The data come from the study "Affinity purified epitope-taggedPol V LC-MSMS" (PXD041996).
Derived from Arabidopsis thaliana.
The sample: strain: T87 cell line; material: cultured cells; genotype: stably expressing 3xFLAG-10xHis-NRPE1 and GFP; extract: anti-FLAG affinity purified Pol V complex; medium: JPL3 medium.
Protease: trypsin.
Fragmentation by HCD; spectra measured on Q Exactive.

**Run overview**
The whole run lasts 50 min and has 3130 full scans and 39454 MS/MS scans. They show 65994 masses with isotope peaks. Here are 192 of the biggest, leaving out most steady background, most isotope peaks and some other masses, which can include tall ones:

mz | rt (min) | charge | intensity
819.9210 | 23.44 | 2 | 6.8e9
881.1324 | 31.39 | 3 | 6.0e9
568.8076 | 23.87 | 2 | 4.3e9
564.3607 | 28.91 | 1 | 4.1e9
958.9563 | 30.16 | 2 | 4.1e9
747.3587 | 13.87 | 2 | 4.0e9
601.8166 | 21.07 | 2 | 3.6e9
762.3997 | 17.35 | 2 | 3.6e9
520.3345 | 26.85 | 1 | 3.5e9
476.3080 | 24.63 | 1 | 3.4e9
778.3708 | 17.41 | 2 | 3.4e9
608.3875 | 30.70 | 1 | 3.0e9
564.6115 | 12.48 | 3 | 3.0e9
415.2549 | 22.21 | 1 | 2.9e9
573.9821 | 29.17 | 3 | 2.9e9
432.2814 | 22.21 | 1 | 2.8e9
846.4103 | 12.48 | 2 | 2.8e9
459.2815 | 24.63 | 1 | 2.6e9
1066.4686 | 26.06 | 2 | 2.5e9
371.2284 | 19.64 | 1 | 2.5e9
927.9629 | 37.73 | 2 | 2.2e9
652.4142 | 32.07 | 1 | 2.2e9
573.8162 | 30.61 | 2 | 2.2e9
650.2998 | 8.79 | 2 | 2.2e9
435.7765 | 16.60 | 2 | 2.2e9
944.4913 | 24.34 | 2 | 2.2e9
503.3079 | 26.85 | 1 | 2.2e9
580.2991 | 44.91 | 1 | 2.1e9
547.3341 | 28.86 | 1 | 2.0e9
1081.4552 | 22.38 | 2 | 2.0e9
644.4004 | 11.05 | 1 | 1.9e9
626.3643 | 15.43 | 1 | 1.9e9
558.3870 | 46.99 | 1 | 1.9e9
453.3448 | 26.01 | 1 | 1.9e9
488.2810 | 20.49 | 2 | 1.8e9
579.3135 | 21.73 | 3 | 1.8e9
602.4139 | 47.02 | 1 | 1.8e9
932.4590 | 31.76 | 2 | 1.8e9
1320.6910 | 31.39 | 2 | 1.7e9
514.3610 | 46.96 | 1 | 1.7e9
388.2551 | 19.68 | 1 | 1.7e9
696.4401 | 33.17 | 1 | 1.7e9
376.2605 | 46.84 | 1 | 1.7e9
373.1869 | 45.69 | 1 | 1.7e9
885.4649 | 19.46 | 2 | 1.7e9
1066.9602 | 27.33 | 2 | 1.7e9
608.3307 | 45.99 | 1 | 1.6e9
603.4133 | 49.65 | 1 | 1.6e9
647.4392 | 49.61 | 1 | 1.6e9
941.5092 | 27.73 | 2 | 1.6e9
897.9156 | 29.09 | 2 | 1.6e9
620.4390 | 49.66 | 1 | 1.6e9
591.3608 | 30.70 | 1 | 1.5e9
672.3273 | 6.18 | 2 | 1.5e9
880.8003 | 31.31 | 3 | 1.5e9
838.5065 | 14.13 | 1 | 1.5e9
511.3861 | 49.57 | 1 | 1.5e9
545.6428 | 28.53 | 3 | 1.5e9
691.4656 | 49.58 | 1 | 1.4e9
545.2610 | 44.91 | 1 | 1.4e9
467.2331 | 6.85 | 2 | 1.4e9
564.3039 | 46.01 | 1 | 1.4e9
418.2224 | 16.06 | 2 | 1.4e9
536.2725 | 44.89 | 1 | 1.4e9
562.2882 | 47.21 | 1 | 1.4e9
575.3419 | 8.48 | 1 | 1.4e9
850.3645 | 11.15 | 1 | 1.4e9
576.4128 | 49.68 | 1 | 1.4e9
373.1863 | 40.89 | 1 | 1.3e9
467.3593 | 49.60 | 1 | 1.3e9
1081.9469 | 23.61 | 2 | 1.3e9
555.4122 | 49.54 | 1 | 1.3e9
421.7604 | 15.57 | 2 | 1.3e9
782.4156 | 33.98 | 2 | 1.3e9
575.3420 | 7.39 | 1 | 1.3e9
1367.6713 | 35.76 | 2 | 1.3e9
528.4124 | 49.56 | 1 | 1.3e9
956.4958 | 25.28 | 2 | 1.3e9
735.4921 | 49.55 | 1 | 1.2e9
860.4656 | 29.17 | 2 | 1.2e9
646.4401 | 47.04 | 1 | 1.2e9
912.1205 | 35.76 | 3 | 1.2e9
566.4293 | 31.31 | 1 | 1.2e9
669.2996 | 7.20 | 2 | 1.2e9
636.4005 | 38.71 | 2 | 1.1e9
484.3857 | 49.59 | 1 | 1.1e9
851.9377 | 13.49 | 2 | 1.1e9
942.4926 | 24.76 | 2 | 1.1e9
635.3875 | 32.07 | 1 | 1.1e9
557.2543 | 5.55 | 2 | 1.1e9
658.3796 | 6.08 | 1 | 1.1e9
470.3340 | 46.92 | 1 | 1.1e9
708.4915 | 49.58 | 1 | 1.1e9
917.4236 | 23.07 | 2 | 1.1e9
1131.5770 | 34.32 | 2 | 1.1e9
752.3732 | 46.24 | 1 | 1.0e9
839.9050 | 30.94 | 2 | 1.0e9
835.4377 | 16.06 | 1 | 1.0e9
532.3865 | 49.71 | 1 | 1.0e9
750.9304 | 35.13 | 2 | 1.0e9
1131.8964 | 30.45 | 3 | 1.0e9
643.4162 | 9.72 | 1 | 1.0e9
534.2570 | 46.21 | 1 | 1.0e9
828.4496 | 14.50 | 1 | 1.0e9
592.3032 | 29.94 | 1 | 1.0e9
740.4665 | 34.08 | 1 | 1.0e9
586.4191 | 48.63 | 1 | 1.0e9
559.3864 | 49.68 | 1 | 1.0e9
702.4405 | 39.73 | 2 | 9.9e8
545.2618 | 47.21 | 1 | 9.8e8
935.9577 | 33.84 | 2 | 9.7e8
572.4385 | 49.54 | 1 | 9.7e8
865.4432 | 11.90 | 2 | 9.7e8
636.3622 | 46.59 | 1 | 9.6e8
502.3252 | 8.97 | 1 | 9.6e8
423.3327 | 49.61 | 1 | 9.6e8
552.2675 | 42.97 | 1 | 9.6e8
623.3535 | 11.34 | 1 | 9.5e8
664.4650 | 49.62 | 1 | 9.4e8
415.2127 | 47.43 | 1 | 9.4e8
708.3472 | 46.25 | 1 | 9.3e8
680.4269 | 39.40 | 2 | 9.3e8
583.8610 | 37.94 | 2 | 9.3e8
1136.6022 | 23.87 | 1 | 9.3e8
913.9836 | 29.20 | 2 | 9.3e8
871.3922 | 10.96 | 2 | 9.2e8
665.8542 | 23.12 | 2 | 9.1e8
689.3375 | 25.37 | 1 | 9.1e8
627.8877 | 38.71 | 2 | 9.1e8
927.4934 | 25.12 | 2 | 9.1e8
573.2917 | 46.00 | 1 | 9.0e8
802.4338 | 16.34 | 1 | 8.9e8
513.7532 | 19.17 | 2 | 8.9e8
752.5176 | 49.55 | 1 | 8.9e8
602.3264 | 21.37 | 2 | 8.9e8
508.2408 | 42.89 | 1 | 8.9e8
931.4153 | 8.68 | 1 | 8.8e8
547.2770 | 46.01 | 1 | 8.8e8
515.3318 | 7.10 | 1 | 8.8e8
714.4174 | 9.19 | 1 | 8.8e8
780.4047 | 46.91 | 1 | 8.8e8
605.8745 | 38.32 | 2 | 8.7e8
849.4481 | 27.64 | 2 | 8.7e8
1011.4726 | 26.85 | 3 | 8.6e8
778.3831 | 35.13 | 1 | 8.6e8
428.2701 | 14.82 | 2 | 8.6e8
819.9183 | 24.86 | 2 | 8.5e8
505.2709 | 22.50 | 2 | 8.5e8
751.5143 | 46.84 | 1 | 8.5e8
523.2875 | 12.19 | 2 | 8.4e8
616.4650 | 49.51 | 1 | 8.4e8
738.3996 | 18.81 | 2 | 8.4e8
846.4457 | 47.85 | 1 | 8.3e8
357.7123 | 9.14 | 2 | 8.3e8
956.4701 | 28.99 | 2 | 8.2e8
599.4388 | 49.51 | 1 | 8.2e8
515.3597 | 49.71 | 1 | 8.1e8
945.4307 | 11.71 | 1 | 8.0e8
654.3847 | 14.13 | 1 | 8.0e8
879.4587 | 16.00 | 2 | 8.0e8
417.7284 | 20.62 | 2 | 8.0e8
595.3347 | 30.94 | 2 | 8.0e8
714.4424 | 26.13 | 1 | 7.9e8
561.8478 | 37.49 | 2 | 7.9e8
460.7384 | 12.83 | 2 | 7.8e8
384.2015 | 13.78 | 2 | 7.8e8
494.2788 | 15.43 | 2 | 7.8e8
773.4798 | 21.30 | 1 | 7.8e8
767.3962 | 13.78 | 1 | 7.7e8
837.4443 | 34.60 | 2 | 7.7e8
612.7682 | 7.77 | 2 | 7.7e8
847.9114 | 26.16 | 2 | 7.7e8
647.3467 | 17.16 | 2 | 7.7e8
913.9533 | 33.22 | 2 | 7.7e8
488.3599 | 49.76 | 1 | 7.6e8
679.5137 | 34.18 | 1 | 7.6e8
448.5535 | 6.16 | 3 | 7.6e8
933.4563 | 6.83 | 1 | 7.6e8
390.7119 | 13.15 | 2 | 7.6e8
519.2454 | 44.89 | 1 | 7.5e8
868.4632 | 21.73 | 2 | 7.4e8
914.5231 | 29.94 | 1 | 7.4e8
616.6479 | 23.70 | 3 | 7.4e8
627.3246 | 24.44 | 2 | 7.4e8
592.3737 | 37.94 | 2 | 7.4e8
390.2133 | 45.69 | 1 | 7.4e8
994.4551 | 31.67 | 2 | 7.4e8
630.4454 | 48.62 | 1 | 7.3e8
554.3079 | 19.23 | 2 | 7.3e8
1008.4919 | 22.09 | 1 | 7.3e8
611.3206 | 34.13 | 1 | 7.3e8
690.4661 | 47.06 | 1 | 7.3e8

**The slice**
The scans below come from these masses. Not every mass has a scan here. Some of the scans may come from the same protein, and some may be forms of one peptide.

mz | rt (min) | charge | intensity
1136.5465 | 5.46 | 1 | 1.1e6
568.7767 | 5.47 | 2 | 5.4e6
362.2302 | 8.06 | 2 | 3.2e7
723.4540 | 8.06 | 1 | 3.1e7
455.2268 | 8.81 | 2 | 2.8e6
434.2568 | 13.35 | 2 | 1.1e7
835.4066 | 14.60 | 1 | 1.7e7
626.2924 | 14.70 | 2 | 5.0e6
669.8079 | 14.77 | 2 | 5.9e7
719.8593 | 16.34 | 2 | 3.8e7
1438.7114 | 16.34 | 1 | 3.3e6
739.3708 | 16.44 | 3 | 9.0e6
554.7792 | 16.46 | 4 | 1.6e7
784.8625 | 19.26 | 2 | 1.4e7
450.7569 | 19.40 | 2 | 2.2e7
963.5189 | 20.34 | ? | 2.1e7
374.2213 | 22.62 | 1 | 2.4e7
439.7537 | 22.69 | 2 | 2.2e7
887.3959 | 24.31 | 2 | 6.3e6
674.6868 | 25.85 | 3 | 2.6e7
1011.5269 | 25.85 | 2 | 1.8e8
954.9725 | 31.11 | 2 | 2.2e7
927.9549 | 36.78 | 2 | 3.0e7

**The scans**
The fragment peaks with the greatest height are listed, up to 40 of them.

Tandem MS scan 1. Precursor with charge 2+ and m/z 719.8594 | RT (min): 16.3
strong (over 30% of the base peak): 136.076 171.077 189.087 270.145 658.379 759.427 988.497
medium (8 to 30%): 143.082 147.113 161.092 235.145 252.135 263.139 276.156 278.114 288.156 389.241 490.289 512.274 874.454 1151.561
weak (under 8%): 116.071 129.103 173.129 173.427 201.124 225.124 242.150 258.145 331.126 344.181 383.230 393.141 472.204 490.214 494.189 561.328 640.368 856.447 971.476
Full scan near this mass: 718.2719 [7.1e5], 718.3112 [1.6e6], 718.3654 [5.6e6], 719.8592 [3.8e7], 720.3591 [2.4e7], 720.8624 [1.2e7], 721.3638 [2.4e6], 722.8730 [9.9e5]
Shortlist:
* STVYNDTPATLEK, confident, 99%
Source protein: Nitrilase 2 (NIT2, P32962)
Marked peaks: 147.113 is y1 | 276.156 is y2 | 389.241 is y3 | 490.289 is y4 | 561.328 is y5 | 658.379 is y6 | 759.427 is y7 | 874.454 is y8 | 988.497 is y9 | 1151.561 is y10 | 189.087 is b2 | 288.156 is b3 | 129.103 is y1-H2O | 258.145 is y2-H2O | 640.368 is y6-H2O | 856.447 is y8-H2O | 971.476 is y9-NH3 | 171.077 is b2-H2O | 270.145 is b3-H2O | 161.092 is a2 | 173.129 is int. TV-CO | 201.124 is int. TV | 235.145 is int. VY-CO | 263.139 is int. VY | 278.114 is int. YN | 331.126 is int. NDT | 344.181 is int. TLE | 383.230 is int. PATL | 393.141 is int. YND | 494.189 is int. YNDT | 512.274 is int. PATLE | 136.076 is imm. Y

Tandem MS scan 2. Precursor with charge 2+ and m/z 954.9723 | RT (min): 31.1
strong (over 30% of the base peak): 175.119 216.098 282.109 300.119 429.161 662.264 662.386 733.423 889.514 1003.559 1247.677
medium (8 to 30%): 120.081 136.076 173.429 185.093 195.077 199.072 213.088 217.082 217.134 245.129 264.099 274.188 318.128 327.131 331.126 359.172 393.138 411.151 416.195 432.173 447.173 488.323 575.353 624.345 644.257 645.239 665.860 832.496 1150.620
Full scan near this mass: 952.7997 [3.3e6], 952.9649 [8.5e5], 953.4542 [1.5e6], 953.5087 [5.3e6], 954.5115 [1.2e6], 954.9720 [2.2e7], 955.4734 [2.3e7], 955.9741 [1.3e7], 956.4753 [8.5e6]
Shortlist:
* [+42.0106]-STSENTPFNGVASSTIVR, confident, 99%
Source protein: Nitrilase 2 (NIT2, P32962)
Marked peaks: 175.119 is y1 | 274.188 is y2 | 488.323 is y4 | 575.353 is y5 | 662.386 is y6 | 733.423 is y7 | 832.496 is y8 | 889.514 is y9 | 1003.559 is y10 | 1150.620 is y11 | 1247.677 is y12 | 624.345 is y12(2+) | 318.128 is b3 | 447.173 is b4 | 662.264 is b6 | 665.860 is y13-H2O(2+) | 213.088 is b2-H2O | 300.119 is b3-H2O | 429.161 is b4-H2O | 644.257 is b6-H2O | 645.239 is b6-NH3 | 199.072 is int. SE-H2O | 216.098 is int. NT | 217.082 is int. SE | 217.134 is int. PF-CO | 245.129 is int. PF | 331.126 is int. SEN | 359.172 is int. PFN | 416.195 is int. PFNG | 432.173 is int. TSEN | 120.081 is imm. F

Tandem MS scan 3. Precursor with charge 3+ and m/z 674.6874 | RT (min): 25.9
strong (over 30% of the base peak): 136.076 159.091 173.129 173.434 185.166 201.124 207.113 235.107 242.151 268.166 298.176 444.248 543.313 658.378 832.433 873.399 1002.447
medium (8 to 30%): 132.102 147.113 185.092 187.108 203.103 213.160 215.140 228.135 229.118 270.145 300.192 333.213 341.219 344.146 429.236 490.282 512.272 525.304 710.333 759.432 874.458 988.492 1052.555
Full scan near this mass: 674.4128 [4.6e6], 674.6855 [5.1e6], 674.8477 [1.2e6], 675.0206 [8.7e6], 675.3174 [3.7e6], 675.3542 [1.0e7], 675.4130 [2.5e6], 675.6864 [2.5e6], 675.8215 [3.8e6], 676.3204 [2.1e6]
Against scan 1, the neutral mass is about 583.34 Da heavier. Recurring here: scan 1's y1, y4, y6, y7, y8 and y9.
Shortlist:
* ATIVQASTVYNDTPATLEK, probable, 90%
Source protein: Nitrilase 2 (NIT2, P32962)
Marked peaks: 147.113 is y1 | 490.282 is y4 | 658.378 is y6 | 759.432 is y7 | 874.458 is y8 | 988.492 is y9 | 543.313 is y5-H2O | 268.166 is b3-H2O | 270.145 is int. TPA | 341.219 is int. IVQ | 512.272 is int. PATLE | 136.076 is imm. Y

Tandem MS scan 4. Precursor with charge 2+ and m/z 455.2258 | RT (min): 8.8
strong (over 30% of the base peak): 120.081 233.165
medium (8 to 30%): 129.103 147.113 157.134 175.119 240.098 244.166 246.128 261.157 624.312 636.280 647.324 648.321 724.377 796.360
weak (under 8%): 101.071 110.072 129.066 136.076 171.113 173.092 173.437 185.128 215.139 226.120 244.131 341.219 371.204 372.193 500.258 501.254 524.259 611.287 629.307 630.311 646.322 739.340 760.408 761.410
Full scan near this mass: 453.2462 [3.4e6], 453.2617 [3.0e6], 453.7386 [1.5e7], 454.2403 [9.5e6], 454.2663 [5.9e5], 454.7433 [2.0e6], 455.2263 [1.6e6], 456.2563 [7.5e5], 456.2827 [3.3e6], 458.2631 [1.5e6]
Shortlist:
* LGDTQYGR, probable, 90%
Source protein: Probable NADH dehydrogenase [ubiquinone] 1 alpha subcomplex subunit 12 (At3g03100, Q9M9M9)
Marked peaks: 175.119 is y1 | 624.312 is y5 | 739.340 is y6 | 796.360 is y7 | 171.113 is b2 | 101.071 is imm. Q | 136.076 is imm. Y

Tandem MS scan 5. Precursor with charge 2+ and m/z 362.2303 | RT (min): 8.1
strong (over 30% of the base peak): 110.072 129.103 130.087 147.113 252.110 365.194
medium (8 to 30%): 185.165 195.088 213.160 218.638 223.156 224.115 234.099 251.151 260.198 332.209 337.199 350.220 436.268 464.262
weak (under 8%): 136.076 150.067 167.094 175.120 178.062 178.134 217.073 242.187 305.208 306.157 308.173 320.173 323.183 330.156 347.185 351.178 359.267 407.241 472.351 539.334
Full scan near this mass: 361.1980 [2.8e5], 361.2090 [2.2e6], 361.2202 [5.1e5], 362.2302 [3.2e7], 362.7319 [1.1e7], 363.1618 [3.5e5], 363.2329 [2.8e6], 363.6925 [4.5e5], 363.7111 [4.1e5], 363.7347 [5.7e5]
Shortlist:
* GGHIVIK, confident, 98%
Source protein: Eukaryotic translation initiation factor 5A-2 (ELF5A-2, Q93VP3) (or a close relative)
Marked peaks: 147.113 is y1 | 260.198 is y2 | 359.267 is y3 | 472.351 is y4 | 305.208 is y5(2+) | 252.110 is b3 | 365.194 is b4 | 464.262 is b5 | 129.103 is y1-H2O | 130.087 is y1-NH3 | 242.187 is y2-H2O | 234.099 is b3-H2O | 347.185 is b4-H2O | 224.115 is a3 | 337.199 is a4 | 436.268 is a5 | 167.094 is int. GH-CO | 185.165 is int. IV-CO | 195.088 is int. GH | 213.160 is int. IV | 223.156 is int. HI-CO | 251.151 is int. HI | 308.173 is int. GHI | 350.220 is int. HIV | 407.241 is int. GHIV | 110.072 is imm. H

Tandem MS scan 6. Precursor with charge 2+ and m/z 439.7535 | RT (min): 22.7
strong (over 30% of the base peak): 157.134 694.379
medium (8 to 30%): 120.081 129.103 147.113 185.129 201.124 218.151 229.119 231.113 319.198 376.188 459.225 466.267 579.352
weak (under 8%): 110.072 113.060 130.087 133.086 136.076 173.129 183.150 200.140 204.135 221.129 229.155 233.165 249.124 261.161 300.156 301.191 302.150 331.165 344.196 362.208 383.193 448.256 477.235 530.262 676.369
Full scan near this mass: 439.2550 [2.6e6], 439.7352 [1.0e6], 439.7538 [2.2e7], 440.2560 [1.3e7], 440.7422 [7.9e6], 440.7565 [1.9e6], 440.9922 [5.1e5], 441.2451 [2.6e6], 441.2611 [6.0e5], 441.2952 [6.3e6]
Shortlist:
* AIDIFTAK, confident, 99%
Source protein: Eukaryotic translation initiation factor 5A-2 (ELF5A-2, Q93VP3)
Marked peaks: 147.113 is y1 | 218.151 is y2 | 319.198 is y3 | 466.267 is y4 | 579.352 is y5 | 694.379 is y6 | 185.129 is b2 | 300.156 is b3 | 129.103 is y1-H2O | 130.087 is y1-NH3 | 200.140 is y2-H2O | 201.124 is y2-NH3 | 301.191 is y3-H2O | 448.256 is y4-H2O | 676.369 is y6-H2O | 157.134 is a2 | 221.129 is int. FT-CO | 229.119 is int. ID | 231.113 is int. FT-H2O | 233.165 is int. IF-CO | 249.124 is int. FT | 261.161 is int. IF | 344.196 is int. IFT-H2O | 362.208 is int. IFT | 376.188 is int. DIF | 477.235 is int. DIFT | 120.081 is imm. F

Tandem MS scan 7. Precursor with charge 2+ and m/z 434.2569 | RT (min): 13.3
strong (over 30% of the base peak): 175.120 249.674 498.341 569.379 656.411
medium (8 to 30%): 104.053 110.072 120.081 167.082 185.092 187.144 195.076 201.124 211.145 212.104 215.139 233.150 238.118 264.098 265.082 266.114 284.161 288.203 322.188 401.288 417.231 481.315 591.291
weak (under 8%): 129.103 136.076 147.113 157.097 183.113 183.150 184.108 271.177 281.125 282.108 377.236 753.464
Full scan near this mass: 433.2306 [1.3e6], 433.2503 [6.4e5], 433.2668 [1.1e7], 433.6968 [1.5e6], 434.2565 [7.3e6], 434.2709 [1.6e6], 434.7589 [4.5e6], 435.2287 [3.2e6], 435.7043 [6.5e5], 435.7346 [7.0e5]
Shortlist:
* NPSAPLIR, confident, 99%
Source protein: hypothetical protein (AT9943_LOCUS4530, A0A7G2E270)
Marked peaks: 175.120 is y1 | 288.203 is y2 | 401.288 is y3 | 498.341 is y4 | 249.674 is y4(2+) | 569.379 is y5 | 656.411 is y6 | 753.464 is y7 | 377.236 is y7(2+) | 212.104 is b2 | 271.177 is y2-NH3 | 481.315 is y4-NH3 | 195.076 is b2-NH3 | 281.125 is b3-H2O | 282.108 is b3-NH3 | 184.108 is a2 | 157.097 is int. PS-CO | 167.082 is int. PS-H2O | 183.150 is int. PL-CO | 185.092 is int. PS | 211.145 is int. PL

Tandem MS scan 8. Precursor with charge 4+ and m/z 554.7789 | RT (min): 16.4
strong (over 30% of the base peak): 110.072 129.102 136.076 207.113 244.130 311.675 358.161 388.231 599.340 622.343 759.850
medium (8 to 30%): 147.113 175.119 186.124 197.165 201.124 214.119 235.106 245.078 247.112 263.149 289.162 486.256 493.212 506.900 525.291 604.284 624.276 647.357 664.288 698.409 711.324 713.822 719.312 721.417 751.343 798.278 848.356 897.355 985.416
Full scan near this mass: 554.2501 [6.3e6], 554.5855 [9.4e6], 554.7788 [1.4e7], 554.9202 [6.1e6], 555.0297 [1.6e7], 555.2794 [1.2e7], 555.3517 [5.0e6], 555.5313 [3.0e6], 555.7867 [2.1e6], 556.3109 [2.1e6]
Shortlist:
* KLEDIVPSSHNC[+57.0215]DVPHVNR, confident, 99%
Source protein: Eukaryotic translation initiation factor 5A-2 (ELF5A-2, Q93VP3) (or a close relative)
Marked peaks: 175.119 is y1 | 289.162 is y2 | 388.231 is y3 | 525.291 is y4 | 263.149 is y4(2+) | 622.343 is y5 | 311.675 is y5(2+) | 721.417 is y6 | 711.324 is y12(2+) | 759.850 is y13(2+) | 506.900 is y13(3+) | 486.256 is b4 | 599.340 is b5 | 698.409 is b6 | 186.124 is int. VN-CO | 214.119 is int. VN | 245.078 is int. ED | 358.161 is int. LED | 110.072 is imm. H

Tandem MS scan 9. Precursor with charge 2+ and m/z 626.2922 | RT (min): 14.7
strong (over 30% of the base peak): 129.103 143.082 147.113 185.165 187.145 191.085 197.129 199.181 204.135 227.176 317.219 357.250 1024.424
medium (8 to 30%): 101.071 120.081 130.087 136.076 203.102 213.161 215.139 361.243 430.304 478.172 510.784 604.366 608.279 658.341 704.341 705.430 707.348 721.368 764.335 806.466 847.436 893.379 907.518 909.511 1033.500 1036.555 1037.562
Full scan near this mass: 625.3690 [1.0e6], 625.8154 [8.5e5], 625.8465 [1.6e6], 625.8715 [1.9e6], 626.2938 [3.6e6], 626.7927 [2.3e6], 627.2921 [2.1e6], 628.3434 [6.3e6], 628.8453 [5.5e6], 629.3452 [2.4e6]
Shortlist:
* SMGEEQIC[+57.0215]AVK, likely, 75%
Source protein: Eukaryotic translation initiation factor 5A-2 (ELF5A-2, Q93VP3), if the peptide is right
Marked peaks: 147.113 is y1 | 317.219 is y3 | 847.436 is y7 | 1033.500 is y9 | 129.103 is y1-H2O | 130.087 is y1-NH3 | 191.085 is a2 | 101.071 is imm. Q

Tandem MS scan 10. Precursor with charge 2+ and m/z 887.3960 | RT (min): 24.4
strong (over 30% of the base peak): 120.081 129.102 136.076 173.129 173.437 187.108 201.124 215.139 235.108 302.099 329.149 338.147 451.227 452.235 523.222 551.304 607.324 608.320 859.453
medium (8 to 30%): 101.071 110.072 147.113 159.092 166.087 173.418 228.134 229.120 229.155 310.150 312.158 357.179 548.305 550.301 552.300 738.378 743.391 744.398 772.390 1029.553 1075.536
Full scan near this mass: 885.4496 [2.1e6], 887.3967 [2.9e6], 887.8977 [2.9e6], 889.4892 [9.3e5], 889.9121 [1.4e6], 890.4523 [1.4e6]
Shortlist:
* ADDFSYTDPVDGSVASK, probable, 85%
Source protein: Phosphoglucomutase, chloroplastic (PGMP, Q9SCY0)
Marked peaks: 147.113 is y1 | 548.305 is y6 | 859.453 is y9 | 1075.536 is y11 | 302.099 is b3 | 129.102 is y1-H2O | 312.158 is int. DPV | 120.081 is imm. F | 136.076 is imm. Y

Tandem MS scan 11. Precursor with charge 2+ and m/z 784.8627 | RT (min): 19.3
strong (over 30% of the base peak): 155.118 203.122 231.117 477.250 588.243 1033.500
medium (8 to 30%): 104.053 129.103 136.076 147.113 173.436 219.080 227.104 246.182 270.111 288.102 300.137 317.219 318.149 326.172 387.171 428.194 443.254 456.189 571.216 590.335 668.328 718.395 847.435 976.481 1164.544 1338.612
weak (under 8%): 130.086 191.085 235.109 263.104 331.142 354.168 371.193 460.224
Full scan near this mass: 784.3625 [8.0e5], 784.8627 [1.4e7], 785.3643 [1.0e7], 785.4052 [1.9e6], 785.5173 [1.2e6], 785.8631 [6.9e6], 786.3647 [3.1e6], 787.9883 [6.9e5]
Shortlist:
* VMSSMGEEQIC[+57.0215]AVK, confident, 99%
Source protein: Eukaryotic translation initiation factor 5A-2 (ELF5A-2, Q93VP3)
Marked peaks: 147.113 is y1 | 246.182 is y2 | 317.219 is y3 | 477.250 is y4 | 590.335 is y5 | 718.395 is y6 | 847.435 is y7 | 976.481 is y8 | 1033.500 is y9 | 1164.544 is y10 | 1338.612 is y12 | 231.117 is b2 | 318.149 is b3 | 129.103 is y1-H2O | 130.086 is y1-NH3 | 460.224 is y4-NH3 | 300.137 is b3-H2O | 387.171 is b4-H2O | 203.122 is a2 | 191.085 is int. MS-CO | 219.080 is int. MS | 331.142 is int. C[+57.0215]AV | 371.193 is int. EQI | 104.053 is imm. M

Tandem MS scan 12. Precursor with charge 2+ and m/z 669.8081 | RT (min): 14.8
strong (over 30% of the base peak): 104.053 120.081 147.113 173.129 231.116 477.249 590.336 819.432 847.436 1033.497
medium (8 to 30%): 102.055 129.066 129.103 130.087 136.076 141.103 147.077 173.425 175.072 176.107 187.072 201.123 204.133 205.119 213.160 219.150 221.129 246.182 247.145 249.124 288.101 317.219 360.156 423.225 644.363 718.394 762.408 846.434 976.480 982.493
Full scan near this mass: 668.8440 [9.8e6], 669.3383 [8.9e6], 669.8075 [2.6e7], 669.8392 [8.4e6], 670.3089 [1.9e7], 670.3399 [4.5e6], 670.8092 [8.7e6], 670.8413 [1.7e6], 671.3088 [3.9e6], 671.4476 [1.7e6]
Relative to scan 11, the neutral mass is about 230.11 Da lighter. Shared peaks include scan 11's y2, y3, y4, y5, y6, y7, y8 and y9.
Shortlist:
* SSMGEEQIC[+57.0215]AVK, confident, 99%
Source protein: Eukaryotic translation initiation factor 5A-2 (ELF5A-2, Q93VP3)
Marked peaks: 147.113 is y1 | 246.182 is y2 | 317.219 is y3 | 477.249 is y4 | 590.336 is y5 | 718.394 is y6 | 847.436 is y7 | 976.480 is y8 | 1033.497 is y9 | 175.072 is b2 | 129.103 is y1-H2O | 130.087 is y1-NH3 | 288.101 is b3-H2O | 147.077 is a2 | 187.072 is int. GE | 102.055 is imm. E | 104.053 is imm. M

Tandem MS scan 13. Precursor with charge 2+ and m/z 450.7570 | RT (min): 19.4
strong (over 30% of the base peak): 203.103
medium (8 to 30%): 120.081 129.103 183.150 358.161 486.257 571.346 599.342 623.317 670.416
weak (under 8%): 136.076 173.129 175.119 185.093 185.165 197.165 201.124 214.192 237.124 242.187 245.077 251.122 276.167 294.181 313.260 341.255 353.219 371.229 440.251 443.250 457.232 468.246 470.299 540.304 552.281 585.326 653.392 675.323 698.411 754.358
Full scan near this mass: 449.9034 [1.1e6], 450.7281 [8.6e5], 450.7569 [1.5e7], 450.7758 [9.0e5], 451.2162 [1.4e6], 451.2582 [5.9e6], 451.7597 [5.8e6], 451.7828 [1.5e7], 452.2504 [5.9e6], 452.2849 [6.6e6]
Against scan 8, this peptide measures about 1315.59 Da lighter. Recurring here: that scan's b4, b5 and b6.
Shortlist:
* KLEDIVPS, confident, 98%
Source protein: Eukaryotic translation initiation factor 5A-2 (ELF5A-2, Q93VP3) (or a close relative)
Marked peaks: 203.103 is y2 | 242.187 is b2 | 371.229 is b3 | 486.257 is b4 | 599.342 is b5 | 698.411 is b6 | 185.093 is y2-H2O | 353.219 is b3-H2O | 468.246 is b4-H2O | 214.192 is a2 | 571.346 is a5 | 670.416 is a6 | 245.077 is int. ED | 358.161 is int. LED | 457.232 is int. EDIV

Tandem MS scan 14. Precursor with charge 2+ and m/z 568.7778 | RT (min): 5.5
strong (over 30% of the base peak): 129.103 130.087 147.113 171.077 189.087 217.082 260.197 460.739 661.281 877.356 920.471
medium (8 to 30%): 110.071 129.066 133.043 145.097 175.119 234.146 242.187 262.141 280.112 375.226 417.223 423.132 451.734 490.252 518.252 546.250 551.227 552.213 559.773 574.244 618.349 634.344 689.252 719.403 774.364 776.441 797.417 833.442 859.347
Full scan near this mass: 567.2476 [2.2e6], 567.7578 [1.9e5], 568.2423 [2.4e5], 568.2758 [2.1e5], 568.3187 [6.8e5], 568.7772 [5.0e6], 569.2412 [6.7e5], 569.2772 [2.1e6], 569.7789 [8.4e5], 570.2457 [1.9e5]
Shortlist:
* TDSGGTKDDLK, confident, 99%
Source protein: Eukaryotic translation initiation factor 5A-2 (ELF5A-2, Q93VP3)
Marked peaks: 147.113 is y1 | 260.197 is y2 | 375.226 is y3 | 490.252 is y4 | 618.349 is y5 | 833.442 is y8 | 417.223 is y8(2+) | 920.471 is y9 | 460.739 is y9(2+) | 518.252 is y10(2+) | 217.082 is b2 | 877.356 is b9 | 129.103 is y1-H2O | 130.087 is y1-NH3 | 242.187 is y2-H2O | 451.734 is y9-H2O(2+) | 859.347 is b9-H2O | 189.087 is a2 | 559.773 is parent-H2O(2+)

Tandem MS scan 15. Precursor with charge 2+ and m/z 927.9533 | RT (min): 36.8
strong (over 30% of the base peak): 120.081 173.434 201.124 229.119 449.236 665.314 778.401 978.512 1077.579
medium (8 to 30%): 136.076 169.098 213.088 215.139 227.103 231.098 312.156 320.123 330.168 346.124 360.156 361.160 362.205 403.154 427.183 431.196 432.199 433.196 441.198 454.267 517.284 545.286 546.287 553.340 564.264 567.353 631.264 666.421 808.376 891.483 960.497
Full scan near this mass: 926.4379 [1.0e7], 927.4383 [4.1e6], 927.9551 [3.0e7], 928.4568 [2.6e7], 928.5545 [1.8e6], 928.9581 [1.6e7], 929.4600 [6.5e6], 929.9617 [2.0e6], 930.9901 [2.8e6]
Shortlist:
* DITEDGFVSLLTDSGGTK, confident, 99%
Source protein: Eukaryotic translation initiation factor 5A-2 (ELF5A-2, Q93VP3)
Marked peaks: 362.205 is y4 | 449.236 is y5 | 564.264 is y6 | 665.314 is y7 | 778.401 is y8 | 891.483 is y9 | 978.512 is y10 | 1077.579 is y11 | 229.119 is b2 | 330.168 is b3 | 631.264 is b6 | 960.497 is y10-H2O | 312.156 is b3-H2O | 441.198 is b4-H2O | 201.124 is a2 | 213.088 is int. TE-H2O | 215.139 is int. IT | 231.098 is int. TE | 320.123 is int. DGF | 346.124 is int. TED | 120.081 is imm. F

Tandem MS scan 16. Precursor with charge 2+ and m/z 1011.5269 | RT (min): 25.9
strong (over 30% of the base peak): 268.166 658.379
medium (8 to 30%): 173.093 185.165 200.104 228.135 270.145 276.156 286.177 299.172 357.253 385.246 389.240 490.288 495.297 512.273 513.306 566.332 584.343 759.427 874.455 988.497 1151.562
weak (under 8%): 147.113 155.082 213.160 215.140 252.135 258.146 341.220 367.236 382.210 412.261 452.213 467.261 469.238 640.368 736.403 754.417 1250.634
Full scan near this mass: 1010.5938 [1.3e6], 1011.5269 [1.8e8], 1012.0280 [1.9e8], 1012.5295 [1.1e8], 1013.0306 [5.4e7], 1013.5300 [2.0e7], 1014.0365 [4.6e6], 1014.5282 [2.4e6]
Same neutral mass as scan 3, in a different charge state and at about the same time. The peaks in common include scan 3's y1, y4, y6, y7, y8 and y9.
Shortlist:
* ATIVQASTVYNDTPATLEK, confident, 99%
Source protein: Nitrilase 2 (NIT2, P32962)
Marked peaks: 147.113 is y1 | 276.156 is y2 | 389.240 is y3 | 490.288 is y4 | 658.379 is y6 | 759.427 is y7 | 874.455 is y8 | 988.497 is y9 | 1151.562 is y10 | 1250.634 is y11 | 173.093 is b2 | 286.177 is b3 | 385.246 is b4 | 513.306 is b5 | 584.343 is b6 | 258.146 is y2-H2O | 640.368 is y6-H2O | 155.082 is b2-H2O | 268.166 is b3-H2O | 367.236 is b4-H2O | 495.297 is b5-H2O | 566.332 is b6-H2O | 754.417 is b8-H2O | 357.253 is a4 | 185.165 is int. IV-CO | 200.104 is int. QA | 213.160 is int. IV | 215.140 is int. TI | 228.135 is int. VQ | 252.135 is int. TPA-H2O | 270.145 is int. TPA | 299.172 is int. VQA | 341.220 is int. IVQ | 512.273 is int. PATLE

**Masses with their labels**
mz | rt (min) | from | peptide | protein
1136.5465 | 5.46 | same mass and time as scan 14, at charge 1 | TDSGGTKDDLK | ELF5A-2
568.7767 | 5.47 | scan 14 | TDSGGTKDDLK | ELF5A-2
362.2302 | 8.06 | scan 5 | GGHIVIK | ELF5A-2 (or a close relative)
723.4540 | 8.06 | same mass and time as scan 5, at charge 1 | GGHIVIK | ELF5A-2 (or a close relative)
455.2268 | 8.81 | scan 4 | LGDTQYGR | At3g03100
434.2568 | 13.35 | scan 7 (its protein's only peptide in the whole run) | NPSAPLIR | hypothetical protein (A0A7G2E270) (rests on one peptide)
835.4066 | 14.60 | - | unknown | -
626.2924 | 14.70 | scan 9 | SMGEEQIC[+57.0215]AVK (uncertain) | ELF5A-2, if the peptide is right
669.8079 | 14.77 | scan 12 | SSMGEEQIC[+57.0215]AVK | ELF5A-2
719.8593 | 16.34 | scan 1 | STVYNDTPATLEK | NIT2
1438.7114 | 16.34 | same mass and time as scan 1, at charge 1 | STVYNDTPATLEK | NIT2
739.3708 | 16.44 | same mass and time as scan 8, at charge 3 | KLEDIVPSSHNC[+57.0215]DVPHVNR | ELF5A-2 (or a close relative)
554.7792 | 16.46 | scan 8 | KLEDIVPSSHNC[+57.0215]DVPHVNR | ELF5A-2 (or a close relative)
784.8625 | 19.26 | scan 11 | VMSSMGEEQIC[+57.0215]AVK | ELF5A-2
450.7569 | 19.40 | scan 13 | KLEDIVPS | ELF5A-2 (or a close relative)
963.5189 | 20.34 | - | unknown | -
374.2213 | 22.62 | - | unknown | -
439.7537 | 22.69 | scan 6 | AIDIFTAK | ELF5A-2
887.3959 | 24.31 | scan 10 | ADDFSYTDPVDGSVASK | PGMP
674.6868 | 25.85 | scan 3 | ATIVQASTVYNDTPATLEK | NIT2
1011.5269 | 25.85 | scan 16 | ATIVQASTVYNDTPATLEK | NIT2
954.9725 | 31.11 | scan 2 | [+42.0106]-STSENTPFNGVASSTIVR | NIT2
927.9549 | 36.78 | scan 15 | DITEDGFVSLLTDSGGTK | ELF5A-2

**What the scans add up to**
- Scans 1, 2, 3 and 16: 3 peptides of Nitrilase 2 (NIT2, P32962). These scans cover residues 2-38 of its 339 residues.
- Scans 5, 6, 8, 11, 12, 13, 14 and 15: 8 peptides of Eukaryotic translation initiation factor 5A-2 (ELF5A-2, Q93VP3). These scans cover residues 29-35, 61-87, 94-115 and 140-153 of its 159 residues. 3 of the peptides could also come from a close relative. Scan 9 may belong here too.